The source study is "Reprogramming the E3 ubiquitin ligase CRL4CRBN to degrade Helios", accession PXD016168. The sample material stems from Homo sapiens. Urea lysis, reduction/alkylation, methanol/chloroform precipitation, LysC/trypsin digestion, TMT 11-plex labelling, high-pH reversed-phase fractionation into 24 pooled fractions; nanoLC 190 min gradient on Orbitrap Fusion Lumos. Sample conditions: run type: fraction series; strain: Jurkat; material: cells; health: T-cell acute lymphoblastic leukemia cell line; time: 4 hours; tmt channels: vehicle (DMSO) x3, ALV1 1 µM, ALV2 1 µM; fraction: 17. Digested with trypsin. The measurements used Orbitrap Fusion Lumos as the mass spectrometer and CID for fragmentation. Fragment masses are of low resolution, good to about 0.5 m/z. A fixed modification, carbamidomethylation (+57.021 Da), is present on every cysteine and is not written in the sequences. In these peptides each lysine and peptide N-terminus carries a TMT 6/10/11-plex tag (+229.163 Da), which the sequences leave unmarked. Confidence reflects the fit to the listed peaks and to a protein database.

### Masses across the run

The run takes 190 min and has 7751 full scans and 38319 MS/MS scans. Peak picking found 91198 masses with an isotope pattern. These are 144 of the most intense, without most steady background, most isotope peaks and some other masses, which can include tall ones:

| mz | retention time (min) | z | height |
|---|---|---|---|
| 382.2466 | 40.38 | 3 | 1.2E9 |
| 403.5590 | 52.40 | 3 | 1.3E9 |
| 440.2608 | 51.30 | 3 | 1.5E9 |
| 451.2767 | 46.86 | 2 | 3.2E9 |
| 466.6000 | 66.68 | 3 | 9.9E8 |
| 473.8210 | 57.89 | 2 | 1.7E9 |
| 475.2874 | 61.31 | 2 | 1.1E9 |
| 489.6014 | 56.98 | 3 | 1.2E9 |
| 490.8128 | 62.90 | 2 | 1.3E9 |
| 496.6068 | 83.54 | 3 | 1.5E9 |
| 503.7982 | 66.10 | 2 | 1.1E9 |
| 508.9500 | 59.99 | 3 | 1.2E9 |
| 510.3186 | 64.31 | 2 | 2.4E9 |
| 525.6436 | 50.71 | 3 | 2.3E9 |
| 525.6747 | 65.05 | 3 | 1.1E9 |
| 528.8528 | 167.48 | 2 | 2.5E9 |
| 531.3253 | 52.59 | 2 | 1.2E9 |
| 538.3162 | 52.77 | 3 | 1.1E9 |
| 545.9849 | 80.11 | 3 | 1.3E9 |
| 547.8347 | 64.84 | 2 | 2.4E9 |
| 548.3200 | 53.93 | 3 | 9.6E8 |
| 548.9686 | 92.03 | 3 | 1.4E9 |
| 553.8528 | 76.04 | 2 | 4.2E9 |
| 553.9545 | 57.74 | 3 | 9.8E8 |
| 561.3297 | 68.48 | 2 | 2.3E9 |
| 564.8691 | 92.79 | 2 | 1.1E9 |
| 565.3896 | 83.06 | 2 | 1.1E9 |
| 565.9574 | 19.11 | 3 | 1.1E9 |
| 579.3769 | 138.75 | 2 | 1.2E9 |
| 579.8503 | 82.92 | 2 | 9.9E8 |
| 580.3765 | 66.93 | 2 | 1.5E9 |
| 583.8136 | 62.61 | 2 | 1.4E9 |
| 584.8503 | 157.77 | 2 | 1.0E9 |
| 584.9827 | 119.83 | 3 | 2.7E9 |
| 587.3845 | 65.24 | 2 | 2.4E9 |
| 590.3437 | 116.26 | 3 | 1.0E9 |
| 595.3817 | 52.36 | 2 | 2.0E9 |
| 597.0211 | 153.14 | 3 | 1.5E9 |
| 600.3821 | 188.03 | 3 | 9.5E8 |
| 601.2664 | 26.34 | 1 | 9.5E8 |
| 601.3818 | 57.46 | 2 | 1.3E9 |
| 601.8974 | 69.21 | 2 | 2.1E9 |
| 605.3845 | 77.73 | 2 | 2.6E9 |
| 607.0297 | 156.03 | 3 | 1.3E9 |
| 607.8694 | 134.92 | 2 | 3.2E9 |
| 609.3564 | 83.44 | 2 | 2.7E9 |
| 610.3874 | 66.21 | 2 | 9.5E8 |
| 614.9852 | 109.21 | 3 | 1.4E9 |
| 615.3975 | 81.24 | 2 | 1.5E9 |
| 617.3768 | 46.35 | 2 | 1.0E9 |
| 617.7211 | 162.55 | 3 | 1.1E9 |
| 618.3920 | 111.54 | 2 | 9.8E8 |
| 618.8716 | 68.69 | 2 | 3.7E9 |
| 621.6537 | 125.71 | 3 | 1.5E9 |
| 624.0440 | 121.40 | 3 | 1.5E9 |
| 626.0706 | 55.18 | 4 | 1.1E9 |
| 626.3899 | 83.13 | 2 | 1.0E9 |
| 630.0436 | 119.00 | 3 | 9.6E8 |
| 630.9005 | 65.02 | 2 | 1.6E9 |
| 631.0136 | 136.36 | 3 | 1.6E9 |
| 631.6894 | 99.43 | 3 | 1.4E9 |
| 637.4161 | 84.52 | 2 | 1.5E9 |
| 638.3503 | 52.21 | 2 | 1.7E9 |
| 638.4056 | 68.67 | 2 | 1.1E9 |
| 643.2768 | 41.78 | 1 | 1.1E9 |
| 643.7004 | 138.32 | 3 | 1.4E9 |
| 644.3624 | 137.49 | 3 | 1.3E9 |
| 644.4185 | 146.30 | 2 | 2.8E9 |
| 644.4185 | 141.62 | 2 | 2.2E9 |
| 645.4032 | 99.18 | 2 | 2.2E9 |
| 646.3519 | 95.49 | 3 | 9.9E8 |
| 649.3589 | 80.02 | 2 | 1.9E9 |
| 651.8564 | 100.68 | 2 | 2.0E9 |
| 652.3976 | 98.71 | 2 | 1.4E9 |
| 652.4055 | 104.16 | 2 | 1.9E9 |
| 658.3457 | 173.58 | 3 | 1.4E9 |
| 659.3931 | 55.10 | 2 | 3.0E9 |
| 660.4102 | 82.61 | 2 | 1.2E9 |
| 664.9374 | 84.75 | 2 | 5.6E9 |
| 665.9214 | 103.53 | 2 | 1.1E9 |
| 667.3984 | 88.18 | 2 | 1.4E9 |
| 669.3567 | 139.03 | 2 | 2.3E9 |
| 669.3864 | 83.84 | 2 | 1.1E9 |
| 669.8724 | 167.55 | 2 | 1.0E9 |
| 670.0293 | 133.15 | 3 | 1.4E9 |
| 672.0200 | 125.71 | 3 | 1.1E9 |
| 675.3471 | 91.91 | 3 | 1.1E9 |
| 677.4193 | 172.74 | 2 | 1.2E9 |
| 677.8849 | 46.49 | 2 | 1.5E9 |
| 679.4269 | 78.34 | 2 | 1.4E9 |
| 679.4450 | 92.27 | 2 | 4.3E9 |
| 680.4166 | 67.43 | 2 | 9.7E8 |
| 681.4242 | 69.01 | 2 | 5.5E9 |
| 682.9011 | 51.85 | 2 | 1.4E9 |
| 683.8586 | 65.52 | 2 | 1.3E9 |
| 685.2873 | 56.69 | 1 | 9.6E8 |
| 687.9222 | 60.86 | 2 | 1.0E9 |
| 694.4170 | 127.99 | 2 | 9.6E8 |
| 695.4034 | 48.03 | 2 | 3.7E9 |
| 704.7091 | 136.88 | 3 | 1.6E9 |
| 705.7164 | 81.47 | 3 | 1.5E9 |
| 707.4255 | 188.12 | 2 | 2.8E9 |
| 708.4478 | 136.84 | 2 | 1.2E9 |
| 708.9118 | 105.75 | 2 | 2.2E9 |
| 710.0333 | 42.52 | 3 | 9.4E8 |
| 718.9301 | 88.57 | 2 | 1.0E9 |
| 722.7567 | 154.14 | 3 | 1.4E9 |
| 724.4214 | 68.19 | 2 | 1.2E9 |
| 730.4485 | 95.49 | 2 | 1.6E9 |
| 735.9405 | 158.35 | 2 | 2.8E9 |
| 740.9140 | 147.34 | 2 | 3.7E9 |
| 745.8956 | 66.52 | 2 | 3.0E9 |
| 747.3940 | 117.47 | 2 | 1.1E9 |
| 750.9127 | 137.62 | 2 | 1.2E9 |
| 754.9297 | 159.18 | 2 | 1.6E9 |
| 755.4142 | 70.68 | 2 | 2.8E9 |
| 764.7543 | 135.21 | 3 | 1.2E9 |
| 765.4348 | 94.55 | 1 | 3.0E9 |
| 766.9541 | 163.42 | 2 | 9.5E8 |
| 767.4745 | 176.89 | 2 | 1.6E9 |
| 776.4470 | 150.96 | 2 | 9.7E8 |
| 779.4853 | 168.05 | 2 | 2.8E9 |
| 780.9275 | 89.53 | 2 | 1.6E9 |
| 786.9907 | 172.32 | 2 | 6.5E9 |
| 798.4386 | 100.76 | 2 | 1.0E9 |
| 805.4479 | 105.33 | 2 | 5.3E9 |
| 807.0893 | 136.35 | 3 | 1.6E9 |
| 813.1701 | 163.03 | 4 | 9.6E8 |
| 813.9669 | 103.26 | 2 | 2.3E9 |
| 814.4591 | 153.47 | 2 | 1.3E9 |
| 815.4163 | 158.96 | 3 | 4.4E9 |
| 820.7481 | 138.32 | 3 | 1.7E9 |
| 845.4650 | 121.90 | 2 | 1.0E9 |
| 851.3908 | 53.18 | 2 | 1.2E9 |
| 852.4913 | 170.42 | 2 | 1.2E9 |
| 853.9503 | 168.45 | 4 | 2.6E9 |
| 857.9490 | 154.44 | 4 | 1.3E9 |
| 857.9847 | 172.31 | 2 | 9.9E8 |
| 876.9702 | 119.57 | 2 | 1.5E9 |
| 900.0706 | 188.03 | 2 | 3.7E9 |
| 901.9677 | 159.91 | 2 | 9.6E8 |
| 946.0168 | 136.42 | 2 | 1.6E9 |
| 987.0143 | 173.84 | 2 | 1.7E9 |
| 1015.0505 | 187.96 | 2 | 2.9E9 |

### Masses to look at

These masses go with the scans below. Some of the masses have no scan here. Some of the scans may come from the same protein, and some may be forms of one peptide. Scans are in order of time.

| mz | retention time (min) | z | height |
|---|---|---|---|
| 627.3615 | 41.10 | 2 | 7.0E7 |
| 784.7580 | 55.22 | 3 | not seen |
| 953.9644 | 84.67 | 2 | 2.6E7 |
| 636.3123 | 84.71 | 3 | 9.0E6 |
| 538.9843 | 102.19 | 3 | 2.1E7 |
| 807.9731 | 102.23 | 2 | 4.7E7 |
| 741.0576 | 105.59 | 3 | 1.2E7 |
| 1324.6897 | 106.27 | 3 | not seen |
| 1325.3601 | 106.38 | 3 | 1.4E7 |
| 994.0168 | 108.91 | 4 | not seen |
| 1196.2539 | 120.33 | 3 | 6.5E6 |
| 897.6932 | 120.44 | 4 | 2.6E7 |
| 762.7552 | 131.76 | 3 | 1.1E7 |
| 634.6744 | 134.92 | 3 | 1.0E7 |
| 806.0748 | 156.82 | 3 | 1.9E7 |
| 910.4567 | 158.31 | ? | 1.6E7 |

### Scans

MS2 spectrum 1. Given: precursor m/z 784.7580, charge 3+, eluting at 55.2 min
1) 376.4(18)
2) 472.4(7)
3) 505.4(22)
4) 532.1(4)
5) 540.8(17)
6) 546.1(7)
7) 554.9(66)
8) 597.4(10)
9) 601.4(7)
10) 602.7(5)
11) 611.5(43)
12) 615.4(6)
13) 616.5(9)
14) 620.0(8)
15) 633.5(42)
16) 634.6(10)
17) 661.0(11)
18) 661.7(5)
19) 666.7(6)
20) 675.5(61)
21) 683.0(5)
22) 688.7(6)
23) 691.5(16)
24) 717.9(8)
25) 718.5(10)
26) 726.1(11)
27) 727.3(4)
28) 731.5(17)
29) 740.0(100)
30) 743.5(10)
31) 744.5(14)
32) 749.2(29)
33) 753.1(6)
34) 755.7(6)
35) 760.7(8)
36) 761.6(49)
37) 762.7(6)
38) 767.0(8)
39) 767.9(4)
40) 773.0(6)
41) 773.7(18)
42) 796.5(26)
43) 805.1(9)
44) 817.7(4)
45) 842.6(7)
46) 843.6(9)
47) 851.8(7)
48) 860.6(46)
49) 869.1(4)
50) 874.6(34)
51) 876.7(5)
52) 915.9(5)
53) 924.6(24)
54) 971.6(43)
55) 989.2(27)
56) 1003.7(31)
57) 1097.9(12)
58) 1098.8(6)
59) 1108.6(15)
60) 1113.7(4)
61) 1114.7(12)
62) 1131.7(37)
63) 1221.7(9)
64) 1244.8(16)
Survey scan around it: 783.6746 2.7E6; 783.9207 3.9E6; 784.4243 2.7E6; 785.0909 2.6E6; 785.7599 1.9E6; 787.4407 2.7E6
Plausible peptides:
  LEQ(deam)NQQHLQELQQEK	0.55
  LEQN(deam)QQHLQELQQEK	0.15
  LEQNQQ(deam)HLQELQQEK	0.15
  LEQNQ(deam)QHLQELQQEK	0.15
Localization is not certain.
What each peak is, taking the likeliest candidate:
- 376.4: y1
- 472.4: b2
- 505.4: y2
- 554.9: b7++
- 601.4: b3
- 611.5: b8++
- 615.4: y3-H2O
- 616.5: y3-NH3
- 633.5: y3
- 634.6: y3 isotope
- 675.5: b9++
- 691.5: y9++
- 740.0: b10++
- 743.5: y4-H2O
- 744.5: y4-NH3
- 755.7: y10++
- 761.6: y4
- 762.7: y4 isotope
- 796.5: b11++
- 843.6: b5
- 860.6: b12++
- 874.6: y5
- 876.7: y12++
- 924.6: b13++
- 971.6: b6
- 989.2: b14++
- 1003.7: y6
- 1108.6: b7
- 1113.7: y7-H2O
- 1114.7: y7-NH3
- 1131.7: y7
- 1221.7: b8
- 1244.8: y8

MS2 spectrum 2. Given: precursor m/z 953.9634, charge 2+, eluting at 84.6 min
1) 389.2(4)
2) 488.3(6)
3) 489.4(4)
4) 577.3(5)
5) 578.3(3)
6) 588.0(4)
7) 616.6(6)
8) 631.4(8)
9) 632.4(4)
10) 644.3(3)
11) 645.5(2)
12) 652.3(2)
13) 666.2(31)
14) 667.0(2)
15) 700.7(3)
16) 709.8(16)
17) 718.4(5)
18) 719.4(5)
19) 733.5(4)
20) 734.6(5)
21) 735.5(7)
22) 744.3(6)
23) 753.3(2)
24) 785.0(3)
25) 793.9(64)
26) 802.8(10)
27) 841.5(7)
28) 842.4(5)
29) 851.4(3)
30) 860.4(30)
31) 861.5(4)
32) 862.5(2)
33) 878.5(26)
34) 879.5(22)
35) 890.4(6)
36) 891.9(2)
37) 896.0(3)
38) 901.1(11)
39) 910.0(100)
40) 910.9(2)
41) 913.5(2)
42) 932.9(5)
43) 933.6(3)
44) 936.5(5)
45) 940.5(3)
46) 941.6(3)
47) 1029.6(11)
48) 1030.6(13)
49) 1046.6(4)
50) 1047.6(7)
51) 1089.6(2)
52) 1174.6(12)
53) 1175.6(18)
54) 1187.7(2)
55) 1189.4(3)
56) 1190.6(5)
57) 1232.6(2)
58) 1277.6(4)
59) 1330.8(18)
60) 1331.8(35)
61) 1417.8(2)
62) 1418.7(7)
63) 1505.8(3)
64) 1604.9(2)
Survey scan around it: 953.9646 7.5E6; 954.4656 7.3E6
Plausible peptides:
  AACVSCPAQGVSSVDVA	0.99
What each peak is:
- 577.3: y6
- 631.4: b4
- 632.4: b4 isotope
- 718.4: b5
- 733.5: y8
- 860.4: b6-H2O
- 878.5: b6
- 1029.6: y11
- 1046.6: b8
- 1174.6: b9
- 1330.8: b11
- 1417.8: b12

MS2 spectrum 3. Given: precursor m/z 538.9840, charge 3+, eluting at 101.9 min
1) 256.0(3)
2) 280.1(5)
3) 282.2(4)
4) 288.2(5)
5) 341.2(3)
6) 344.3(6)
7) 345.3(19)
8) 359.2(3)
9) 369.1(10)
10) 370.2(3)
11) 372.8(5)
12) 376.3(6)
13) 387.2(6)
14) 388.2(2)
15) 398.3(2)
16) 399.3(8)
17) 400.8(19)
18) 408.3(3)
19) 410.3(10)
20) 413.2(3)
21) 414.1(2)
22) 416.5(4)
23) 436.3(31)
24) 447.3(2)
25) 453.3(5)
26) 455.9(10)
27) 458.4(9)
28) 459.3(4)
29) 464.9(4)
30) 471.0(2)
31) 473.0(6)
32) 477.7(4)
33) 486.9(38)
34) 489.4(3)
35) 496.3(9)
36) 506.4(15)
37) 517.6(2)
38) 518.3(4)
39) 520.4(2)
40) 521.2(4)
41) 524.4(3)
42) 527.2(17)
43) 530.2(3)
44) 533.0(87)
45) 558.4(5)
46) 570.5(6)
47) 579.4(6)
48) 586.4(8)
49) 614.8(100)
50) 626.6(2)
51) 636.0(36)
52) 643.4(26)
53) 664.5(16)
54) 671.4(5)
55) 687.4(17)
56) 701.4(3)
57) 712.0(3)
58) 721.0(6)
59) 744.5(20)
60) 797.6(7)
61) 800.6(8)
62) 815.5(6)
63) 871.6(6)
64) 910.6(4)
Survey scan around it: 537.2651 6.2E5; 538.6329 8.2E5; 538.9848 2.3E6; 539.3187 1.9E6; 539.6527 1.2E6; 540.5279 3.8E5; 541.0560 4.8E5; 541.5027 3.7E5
Plausible peptides:
  TQVELATGQLGLR	0.99
What each peak is:
- 288.2: y2
- 345.3: y3
- 372.8: y7++
- 399.3: y8-H2O++
- 400.8: b5++
- 408.3: y8++
- 436.3: b6++
- 455.9: y9-H2O++
- 458.4: y4
- 464.9: y9++
- 486.9: b7++
- 506.4: b8-H2O++
- 533.0: precursor-H2O+++
- 558.4: b3
- 586.4: y5
- 636.0: b10++
- 643.4: y6
- 664.5: b11++
- 687.4: b4
- 721.0: b12++
- 744.5: y7
- 800.6: b5
- 815.5: y8
- 871.6: b6

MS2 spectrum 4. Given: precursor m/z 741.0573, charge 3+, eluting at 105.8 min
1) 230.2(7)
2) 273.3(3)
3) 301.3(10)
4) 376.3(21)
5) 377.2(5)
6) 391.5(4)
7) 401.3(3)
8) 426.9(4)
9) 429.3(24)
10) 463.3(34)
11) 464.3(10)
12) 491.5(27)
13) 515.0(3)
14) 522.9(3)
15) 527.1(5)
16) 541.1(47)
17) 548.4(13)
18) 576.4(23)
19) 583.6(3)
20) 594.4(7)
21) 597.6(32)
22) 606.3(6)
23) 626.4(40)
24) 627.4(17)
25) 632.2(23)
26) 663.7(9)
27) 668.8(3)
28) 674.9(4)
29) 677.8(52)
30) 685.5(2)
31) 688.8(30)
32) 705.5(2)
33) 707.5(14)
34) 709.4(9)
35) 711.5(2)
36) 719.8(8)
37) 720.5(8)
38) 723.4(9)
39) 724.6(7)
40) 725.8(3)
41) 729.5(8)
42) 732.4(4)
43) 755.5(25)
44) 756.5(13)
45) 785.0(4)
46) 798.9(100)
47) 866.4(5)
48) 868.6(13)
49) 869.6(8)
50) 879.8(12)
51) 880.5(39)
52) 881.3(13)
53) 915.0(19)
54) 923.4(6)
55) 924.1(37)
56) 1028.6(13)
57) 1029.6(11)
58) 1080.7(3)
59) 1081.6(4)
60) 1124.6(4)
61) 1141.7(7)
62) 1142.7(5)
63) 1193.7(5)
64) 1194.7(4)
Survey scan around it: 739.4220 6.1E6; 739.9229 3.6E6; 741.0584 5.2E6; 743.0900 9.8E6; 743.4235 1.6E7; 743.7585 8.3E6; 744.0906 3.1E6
Plausible peptides:
  VEAHDAEVLCLEYSK	0.99
What each peak is:
- 301.3: a1
- 376.3: y1
- 377.2: y1 isotope
- 426.9: b6++
- 463.3: y2
- 464.3: y2 isotope
- 491.5: b7++
- 515.0: y6++
- 541.1: b8++
- 597.6: b9++
- 626.4: y3
- 627.4: y3 isotope
- 677.8: b10++
- 685.5: y9++
- 755.5: y4
- 756.5: y4 isotope
- 798.9: b12++
- 868.6: y5
- 869.6: y5 isotope
- 923.4: b14++
- 1028.6: y6
- 1080.7: b8
- 1124.6: y7-NH3
- 1141.7: y7
- 1142.7: y7 isotope
- 1193.7: b9
- 1194.7: b9 isotope

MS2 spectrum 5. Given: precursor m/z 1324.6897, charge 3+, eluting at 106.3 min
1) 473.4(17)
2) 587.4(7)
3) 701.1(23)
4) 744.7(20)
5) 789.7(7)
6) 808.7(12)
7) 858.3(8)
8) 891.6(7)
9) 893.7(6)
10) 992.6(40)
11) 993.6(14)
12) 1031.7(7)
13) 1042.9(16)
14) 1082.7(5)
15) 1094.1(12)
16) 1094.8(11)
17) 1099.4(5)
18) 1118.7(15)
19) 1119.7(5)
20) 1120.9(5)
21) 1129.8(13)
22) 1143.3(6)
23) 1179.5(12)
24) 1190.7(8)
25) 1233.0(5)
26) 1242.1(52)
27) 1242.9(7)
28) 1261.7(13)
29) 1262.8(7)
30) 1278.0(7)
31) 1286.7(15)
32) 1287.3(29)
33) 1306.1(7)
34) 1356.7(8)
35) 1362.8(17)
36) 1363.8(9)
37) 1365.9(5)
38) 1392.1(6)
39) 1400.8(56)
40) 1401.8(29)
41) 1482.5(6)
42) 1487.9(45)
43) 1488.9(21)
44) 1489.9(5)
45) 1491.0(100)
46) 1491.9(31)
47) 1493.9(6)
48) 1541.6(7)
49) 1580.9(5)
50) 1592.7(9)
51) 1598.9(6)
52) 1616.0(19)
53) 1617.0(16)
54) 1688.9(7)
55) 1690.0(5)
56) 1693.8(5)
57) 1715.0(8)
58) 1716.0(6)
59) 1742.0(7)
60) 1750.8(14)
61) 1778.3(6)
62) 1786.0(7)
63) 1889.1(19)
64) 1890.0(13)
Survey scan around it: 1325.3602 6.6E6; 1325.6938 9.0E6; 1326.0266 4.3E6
Plausible peptides:
  STPSTSTTPTATQPTSLGQLAVQSPGQSNQTTNPK	0.99
What each peak is:
- 473.4: y2
- 587.4: y3
- 701.1: y11++
- 744.7: y12++
- 789.7: y5
- 808.7: y13++
- 858.3: y14++
- 891.6: b7
- 893.7: y15++
- 992.6: b8
- 993.6: b8 isotope
- 1031.7: y7
- 1042.9: y18++
- 1094.1: b20++
- 1099.4: y19++
- 1118.7: y8
- 1119.7: y8 isotope
- 1120.9: b21-H2O++
- 1129.8: b21++
- 1179.5: b22++
- 1190.7: b10
- 1242.1: y22++
- 1261.7: b11
- 1262.8: b11 isotope
- 1286.7: b24++ or y10-NH3
- 1356.7: y24++
- 1362.8: b12
- 1392.1: y25++
- 1400.8: y11
- 1401.8: y11 isotope
- 1487.9: y12
- 1488.9: y12 isotope
- 1491.0: y27++
- 1541.6: y28++
- 1592.7: b30++
- 1598.9: y13-NH3
- 1616.0: y13
- 1617.0: y13 isotope
- 1688.9: b15
- 1690.0: b15 isotope
- 1715.0: y14
- 1716.0: y14 isotope
- 1750.8: b33++
- 1778.3: y33++
- 1786.0: y15
- 1889.1: b17
- 1890.0: b17 isotope

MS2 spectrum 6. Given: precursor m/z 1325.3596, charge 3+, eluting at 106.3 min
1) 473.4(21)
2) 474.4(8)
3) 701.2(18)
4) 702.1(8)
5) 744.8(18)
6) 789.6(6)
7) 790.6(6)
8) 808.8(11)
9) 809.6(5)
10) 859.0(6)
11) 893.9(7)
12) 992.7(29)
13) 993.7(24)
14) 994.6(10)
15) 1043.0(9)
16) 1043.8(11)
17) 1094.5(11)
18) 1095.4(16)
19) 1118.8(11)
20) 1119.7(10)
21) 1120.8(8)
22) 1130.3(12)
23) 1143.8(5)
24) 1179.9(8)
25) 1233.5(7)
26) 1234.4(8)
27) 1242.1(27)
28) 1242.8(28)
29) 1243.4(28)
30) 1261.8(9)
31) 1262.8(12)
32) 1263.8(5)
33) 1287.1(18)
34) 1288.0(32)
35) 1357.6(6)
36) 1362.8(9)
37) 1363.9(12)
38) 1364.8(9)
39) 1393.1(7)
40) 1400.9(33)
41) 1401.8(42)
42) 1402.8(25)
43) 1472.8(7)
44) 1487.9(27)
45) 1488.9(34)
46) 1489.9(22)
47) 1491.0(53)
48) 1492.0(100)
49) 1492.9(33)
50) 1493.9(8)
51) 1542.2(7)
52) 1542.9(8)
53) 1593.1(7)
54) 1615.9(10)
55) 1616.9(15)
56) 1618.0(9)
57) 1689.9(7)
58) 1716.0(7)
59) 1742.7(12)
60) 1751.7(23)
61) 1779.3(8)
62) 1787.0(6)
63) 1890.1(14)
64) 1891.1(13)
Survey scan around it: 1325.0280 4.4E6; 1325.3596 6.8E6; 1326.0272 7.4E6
Plausible peptides:
  STPSTSTTPTATQPTSLGQLAVQSPGQSN(deam)QTTNPK with an M+1 precursor	0.40
  STPSTSTTPTATQPTSLGQLAVQSPGQSNQ(deam)TTNPK with an M+1 precursor	0.15
  STPSTSTTPTATQPTSLGQLAVQSPGQ(deam)SNQTTNPK with an M+1 precursor	0.10
  STPSTSTTPTATQPTSLGQLAVQSPGQSNQTTN(deam)PK with an M+1 precursor	0.10
What each peak is, taking the likeliest candidate:
- 473.4: y2
- 474.4: y2 isotope
- 789.6: y5
- 790.6: b6
- 992.7: b8
- 1043.0: y18++
- 1094.5: b20++
- 1119.7: y8
- 1234.4: b23-H2O++
- 1242.1: y22++
- 1243.4: b23++
- 1261.8: b11
- 1287.1: b24++
- 1362.8: b12
- 1363.9: b26++
- 1401.8: y11
- 1402.8: y11 isotope
- 1472.8: b13-H2O
- 1488.9: y12
- 1489.9: y12 isotope
- 1491.0: b13
- 1542.2: y28++
- 1616.9: y13
- 1618.0: y13 isotope
- 1716.0: y14
- 1787.0: y15

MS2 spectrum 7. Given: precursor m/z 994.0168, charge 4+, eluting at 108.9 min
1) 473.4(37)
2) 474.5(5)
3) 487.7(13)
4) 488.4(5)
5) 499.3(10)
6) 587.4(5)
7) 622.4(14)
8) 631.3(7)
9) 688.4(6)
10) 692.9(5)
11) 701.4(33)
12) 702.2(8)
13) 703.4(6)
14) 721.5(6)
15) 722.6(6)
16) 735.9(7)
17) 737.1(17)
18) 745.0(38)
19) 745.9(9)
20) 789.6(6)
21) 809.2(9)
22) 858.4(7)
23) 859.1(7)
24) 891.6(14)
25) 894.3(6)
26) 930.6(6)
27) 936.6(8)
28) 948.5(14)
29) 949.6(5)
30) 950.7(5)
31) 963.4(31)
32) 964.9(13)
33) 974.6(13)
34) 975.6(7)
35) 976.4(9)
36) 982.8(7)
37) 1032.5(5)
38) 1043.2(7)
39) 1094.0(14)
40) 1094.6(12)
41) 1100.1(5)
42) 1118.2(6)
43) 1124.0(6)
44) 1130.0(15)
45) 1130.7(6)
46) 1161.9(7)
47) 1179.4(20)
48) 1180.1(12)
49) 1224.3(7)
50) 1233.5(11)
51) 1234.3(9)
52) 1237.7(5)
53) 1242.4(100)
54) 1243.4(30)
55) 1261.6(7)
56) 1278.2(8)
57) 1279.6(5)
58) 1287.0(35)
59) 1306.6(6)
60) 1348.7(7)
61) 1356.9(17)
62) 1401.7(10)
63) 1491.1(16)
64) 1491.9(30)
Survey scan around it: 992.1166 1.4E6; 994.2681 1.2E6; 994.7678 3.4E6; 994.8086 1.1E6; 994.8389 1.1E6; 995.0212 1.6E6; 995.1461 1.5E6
Against scan 5, the neutral mass is about 0.99 Da heavier. Recurring here: scan 5's y2, y3, y5, y11++, y12++, y18++, y22++ and y24++.
Plausible peptides:
  STPSTSTTPTATQPTSLGQLAVQSPGQSN(deam)QTTNPK	0.60
  STPSTSTTPTATQPTSLGQLAVQSPGQSNQ(deam)TTNPK	0.25
  STPSTSTTPTATQPTSLGQLAVQSPGQ(deam)SNQTTNPK	0.10
Localization is not certain.
What each peak is, taking the likeliest candidate:
- 473.4: y2
- 474.5: y2 isotope
- 587.4: y3
- 688.4: y4
- 701.4: y11++
- 745.0: y12++
- 789.6: y5
- 809.2: y13++
- 891.6: b7
- 950.7: y16++
- 974.6: b8-H2O
- 975.6: b8-H2O isotope
- 1032.5: y7
- 1043.2: y18++
- 1094.0: b20++
- 1130.0: b21++
- 1179.4: b22++
- 1242.4: y22++
- 1261.6: b11
- 1287.0: b24++
- 1306.6: y23++
- 1356.9: y24++
- 1401.7: y11
- 1491.1: b13 or y27++

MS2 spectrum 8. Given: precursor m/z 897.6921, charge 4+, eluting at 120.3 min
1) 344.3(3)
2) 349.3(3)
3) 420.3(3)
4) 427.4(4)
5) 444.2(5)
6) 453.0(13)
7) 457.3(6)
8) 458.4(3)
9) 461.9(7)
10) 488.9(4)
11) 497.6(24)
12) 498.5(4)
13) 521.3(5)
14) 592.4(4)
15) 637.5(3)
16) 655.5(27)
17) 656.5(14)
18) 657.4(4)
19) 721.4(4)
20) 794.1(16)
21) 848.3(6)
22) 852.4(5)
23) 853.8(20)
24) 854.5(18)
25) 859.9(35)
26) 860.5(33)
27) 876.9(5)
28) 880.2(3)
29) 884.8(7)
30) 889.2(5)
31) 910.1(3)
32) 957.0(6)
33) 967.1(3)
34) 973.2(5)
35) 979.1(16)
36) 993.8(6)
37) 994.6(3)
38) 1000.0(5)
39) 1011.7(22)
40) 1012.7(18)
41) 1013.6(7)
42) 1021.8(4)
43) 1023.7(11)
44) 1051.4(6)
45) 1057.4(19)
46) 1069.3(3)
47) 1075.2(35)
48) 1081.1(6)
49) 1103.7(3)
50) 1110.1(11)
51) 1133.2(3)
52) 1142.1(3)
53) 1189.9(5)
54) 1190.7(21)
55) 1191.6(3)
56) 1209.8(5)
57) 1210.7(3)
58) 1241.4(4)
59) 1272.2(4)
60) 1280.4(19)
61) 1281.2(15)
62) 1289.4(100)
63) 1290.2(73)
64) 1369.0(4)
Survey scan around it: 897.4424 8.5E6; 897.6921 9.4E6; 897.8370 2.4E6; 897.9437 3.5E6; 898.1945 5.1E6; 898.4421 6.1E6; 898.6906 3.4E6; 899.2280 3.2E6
Plausible peptides:
  NLPTPTSAPTPGLAQGVHAPSTCSYMEATASSR with an M+1 precursor	0.80
What each peak is:
- 344.3: b1
- 349.3: y3
- 420.3: y4
- 457.3: b2
- 521.3: y5
- 592.4: y6
- 637.5: b4-H2O
- 655.5: b4
- 656.5: b4 isotope
- 721.4: y7
- 852.4: y8
- 853.8: b6 or y25-H2O+++
- 1069.3: b20++
- 1189.9: y23++
- 1209.8: b10
- 1210.7: b10 isotope

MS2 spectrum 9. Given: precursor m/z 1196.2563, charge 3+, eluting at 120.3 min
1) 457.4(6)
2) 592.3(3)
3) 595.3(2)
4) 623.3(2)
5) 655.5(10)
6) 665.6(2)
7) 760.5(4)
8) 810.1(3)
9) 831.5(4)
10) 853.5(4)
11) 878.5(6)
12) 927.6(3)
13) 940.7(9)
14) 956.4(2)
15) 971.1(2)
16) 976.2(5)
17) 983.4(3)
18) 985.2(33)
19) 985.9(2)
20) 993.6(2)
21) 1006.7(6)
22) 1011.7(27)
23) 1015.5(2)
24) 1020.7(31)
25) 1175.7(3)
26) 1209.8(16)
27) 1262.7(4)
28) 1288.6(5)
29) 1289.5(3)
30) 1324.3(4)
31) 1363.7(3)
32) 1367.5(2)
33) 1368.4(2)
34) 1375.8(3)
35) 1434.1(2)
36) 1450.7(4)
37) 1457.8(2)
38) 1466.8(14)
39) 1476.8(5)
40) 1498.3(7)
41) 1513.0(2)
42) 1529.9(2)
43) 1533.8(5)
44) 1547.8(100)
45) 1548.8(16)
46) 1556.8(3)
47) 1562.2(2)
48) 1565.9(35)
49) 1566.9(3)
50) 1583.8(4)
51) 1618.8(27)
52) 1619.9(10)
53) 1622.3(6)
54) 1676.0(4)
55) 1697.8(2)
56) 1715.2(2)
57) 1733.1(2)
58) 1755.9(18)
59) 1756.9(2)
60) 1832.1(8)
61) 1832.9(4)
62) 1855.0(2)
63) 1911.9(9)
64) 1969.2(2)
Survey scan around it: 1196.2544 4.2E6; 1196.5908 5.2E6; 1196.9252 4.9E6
Plausible peptides:
  NLPTPTSAPTPGLAQGVHAPSTCSYMEATASSR	0.99
What each peak is:
- 457.4: b2
- 592.3: y6
- 655.5: b4
- 810.1: y15++
- 853.5: b6
- 878.5: y16++
- 940.7: b7
- 956.4: y18++
- 976.2: b18-H2O++
- 985.2: b18++
- 993.6: b8-H2O
- 1015.5: y9
- 1020.7: y19++ or b19++
- 1209.8: b10
- 1262.7: y11
- 1288.6: y25++
- 1324.3: y26++
- 1368.4: b25++
- 1450.7: y13
- 1457.8: y29-H2O++
- 1466.8: y29++
- 1476.8: b13
- 1498.3: b27++
- 1533.8: b28++
- 1547.8: y14
- 1548.8: y14 isotope
- 1556.8: y31-H2O++
- 1565.9: y31++
- 1618.8: y15
- 1622.3: y32++
- 1676.0: b15
- 1733.1: b16
- 1755.9: y16
- 1756.9: y16 isotope
- 1832.1: b17
- 1832.9: b17 isotope
- 1855.0: y17
- 1911.9: y18
- 1969.2: b18

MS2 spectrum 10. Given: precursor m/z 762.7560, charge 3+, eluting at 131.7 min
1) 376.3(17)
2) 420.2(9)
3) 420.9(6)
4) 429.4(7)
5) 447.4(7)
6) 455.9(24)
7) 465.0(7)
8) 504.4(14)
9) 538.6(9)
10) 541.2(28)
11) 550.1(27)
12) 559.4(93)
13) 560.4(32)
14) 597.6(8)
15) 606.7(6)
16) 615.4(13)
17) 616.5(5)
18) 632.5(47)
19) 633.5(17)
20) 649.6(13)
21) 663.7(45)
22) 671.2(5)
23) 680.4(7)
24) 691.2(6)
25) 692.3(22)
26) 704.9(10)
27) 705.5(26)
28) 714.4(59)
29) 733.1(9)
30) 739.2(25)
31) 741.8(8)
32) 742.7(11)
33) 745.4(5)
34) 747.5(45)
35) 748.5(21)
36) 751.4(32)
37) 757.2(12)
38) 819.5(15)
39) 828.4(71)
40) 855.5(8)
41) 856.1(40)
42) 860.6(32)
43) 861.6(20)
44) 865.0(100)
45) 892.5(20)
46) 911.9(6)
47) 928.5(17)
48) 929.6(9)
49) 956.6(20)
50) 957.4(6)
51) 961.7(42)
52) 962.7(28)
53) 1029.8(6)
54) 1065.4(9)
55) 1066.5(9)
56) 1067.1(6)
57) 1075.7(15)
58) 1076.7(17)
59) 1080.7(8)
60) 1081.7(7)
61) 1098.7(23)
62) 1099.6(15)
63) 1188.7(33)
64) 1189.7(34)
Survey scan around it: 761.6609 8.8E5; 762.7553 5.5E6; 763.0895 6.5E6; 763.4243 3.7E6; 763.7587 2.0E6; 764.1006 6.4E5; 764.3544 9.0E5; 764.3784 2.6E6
Plausible peptides:
  TLDPNSAFLHTLDQQK	0.99
What each peak is:
- 376.3: y1
- 504.4: y2
- 538.6: b8++
- 550.1: y7++
- 559.4: b3
- 560.4: b3 isotope
- 606.7: y8++
- 615.4: y3-NH3 or y14+++
- 632.5: y3
- 633.5: y3 isotope
- 663.7: b10++
- 714.4: b11++
- 747.5: y4
- 748.5: y4 isotope
- 757.2: precursor-H2O+++
- 828.4: b13++
- 855.5: y13-H2O++
- 860.6: y5
- 861.6: y5 isotope
- 928.5: b7
- 929.6: b7 isotope
- 961.7: y6
- 962.7: y6 isotope
- 1075.7: b8
- 1080.7: y7-H2O
- 1098.7: y7
- 1099.6: y7 isotope
- 1188.7: b9

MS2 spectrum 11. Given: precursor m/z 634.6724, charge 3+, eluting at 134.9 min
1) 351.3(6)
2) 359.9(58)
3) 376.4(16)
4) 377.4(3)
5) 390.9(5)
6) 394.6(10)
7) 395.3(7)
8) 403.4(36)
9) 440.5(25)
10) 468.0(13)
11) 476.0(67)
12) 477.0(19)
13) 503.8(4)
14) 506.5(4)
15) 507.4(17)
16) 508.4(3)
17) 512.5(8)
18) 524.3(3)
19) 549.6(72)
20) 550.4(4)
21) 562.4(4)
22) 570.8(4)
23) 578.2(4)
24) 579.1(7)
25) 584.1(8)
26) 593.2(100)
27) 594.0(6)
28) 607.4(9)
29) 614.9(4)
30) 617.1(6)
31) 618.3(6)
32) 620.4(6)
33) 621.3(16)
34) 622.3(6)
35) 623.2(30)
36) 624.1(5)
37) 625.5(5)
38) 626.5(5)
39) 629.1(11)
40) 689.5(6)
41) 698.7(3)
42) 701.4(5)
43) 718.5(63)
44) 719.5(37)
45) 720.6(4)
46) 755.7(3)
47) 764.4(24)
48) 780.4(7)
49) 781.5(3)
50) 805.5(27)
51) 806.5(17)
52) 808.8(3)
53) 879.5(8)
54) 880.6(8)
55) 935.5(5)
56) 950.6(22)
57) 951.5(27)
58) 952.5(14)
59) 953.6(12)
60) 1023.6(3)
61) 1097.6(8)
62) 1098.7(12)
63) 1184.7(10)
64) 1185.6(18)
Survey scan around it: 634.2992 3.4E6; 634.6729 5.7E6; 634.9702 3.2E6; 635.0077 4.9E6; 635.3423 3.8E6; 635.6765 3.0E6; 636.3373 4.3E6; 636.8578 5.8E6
Plausible peptides:
  YGVACVAFSPNMK	0.99
What each peak is:
- 359.9: y4++
- 376.4: y1
- 377.4: y1 isotope
- 403.4: y5++
- 440.5: b6++
- 468.0: y6-H2O++
- 476.0: b7++
- 507.4: y2
- 508.4: y2 isotope
- 512.5: y7++
- 549.6: b8++
- 593.2: b9++
- 620.4: b4
- 621.3: y3
- 622.3: y3 isotope
- 629.1: precursor-H2O+++
- 718.5: y4
- 719.5: y4 isotope
- 780.4: b5
- 781.5: b5 isotope
- 805.5: y5
- 806.5: y5 isotope
- 879.5: b6
- 935.5: y6-NH3
- 950.6: b7
- 1023.6: y7
- 1097.6: b8
- 1184.7: b9

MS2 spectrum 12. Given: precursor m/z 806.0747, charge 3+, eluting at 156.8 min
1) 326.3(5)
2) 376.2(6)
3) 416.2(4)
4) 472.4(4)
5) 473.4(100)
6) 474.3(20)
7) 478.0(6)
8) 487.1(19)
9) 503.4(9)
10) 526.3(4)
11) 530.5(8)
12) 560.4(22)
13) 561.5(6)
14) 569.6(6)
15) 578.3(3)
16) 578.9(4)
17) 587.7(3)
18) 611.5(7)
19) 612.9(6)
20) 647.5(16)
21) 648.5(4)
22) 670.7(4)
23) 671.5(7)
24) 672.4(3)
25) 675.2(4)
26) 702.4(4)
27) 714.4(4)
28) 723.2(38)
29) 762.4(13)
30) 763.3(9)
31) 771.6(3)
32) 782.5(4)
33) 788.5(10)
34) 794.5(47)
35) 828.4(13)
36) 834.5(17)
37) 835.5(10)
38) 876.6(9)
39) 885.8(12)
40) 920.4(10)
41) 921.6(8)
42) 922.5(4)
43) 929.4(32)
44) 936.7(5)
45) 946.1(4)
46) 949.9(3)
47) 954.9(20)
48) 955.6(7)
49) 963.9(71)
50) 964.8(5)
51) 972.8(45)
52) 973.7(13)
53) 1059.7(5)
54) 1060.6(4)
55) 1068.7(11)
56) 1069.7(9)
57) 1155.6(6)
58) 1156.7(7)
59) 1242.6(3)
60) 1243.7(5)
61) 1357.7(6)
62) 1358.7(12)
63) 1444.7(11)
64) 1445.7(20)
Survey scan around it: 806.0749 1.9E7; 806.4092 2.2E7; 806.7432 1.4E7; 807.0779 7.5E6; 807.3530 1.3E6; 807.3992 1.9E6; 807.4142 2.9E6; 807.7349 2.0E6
Plausible peptides:
  WSPAYSFSSDSPLDSSPK	0.99
What each peak is:
- 376.2: y1
- 416.2: b1
- 473.4: y2
- 474.3: y2 isotope
- 487.1: y7++
- 503.4: b2
- 530.5: y8++
- 560.4: y3
- 561.5: y3 isotope
- 612.9: b9-H2O++
- 647.5: y4
- 648.5: y4 isotope
- 671.5: b4
- 672.4: b4 isotope
- 723.2: b11++
- 762.4: y5
- 771.6: b12++
- 834.5: b5
- 835.5: b5 isotope
- 876.6: b14-H2O++
- 885.8: b14++
- 929.4: b15++
- 955.6: y7-NH3
- 972.8: b16++
- 1059.7: y8
- 1060.6: y8 isotope
- 1068.7: b7
- 1069.7: b7 isotope
- 1155.6: b8
- 1156.7: y9-H2O
- 1242.6: b9
- 1243.7: y10-H2O
- 1357.7: b10
- 1444.7: b11

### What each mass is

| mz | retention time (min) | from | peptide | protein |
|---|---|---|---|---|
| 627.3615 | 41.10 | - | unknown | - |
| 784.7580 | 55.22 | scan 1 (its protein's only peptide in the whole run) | LEQ(deam)NQQHLQELQQEK (site uncertain) | BRCC3 (rests on one peptide) |
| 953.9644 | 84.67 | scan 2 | AACVSCPAQGVSSVDVA | DAGLB |
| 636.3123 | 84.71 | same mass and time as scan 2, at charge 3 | AACVSCPAQGVSSVDVA | DAGLB |
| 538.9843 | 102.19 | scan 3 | TQVELATGQLGLR | DCAF11 |
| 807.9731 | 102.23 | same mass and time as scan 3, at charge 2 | TQVELATGQLGLR | DCAF11 |
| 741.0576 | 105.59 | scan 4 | VEAHDAEVLCLEYSK | WDR62 |
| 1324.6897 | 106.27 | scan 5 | STPSTSTTPTATQPTSLGQLAVQSPGQSNQTTNPK | POGZ |
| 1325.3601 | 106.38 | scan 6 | STPSTSTTPTATQPTSLGQLAVQSPGQSN(deam)QTTNPK with an M+1 precursor (only a guess) | POGZ, if the peptide is right |
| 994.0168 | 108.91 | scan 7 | STPSTSTTPTATQPTSLGQLAVQSPGQSN(deam)QTTNPK (site uncertain) | POGZ |
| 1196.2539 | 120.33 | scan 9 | NLPTPTSAPTPGLAQGVHAPSTCSYMEATASSR | WDR62 |
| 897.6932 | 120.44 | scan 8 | NLPTPTSAPTPGLAQGVHAPSTCSYMEATASSR with an M+1 precursor (uncertain) | WDR62, if the peptide is right |
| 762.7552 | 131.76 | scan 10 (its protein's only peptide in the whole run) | TLDPNSAFLHTLDQQK | ITPKB (rests on one peptide) |
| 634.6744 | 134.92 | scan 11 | YGVACVAFSPNMK | WDR62 |
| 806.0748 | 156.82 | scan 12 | WSPAYSFSSDSPLDSSPK | DAGLB |
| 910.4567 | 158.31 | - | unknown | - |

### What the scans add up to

- Scans 2 and 12: 2 peptides of Diacylglycerol lipase-beta (DAGLB, Q8NCG7). These scans cover residues 569-586 and 656-672 of its 672 residues.
- Scans 4, 9 and 11: 3 peptides of WD repeat-containing protein 62 (WDR62, O43379). These scans cover residues 156-168, 530-544 and 1188-1220 of its 1518 residues. Scan 8 may belong here too.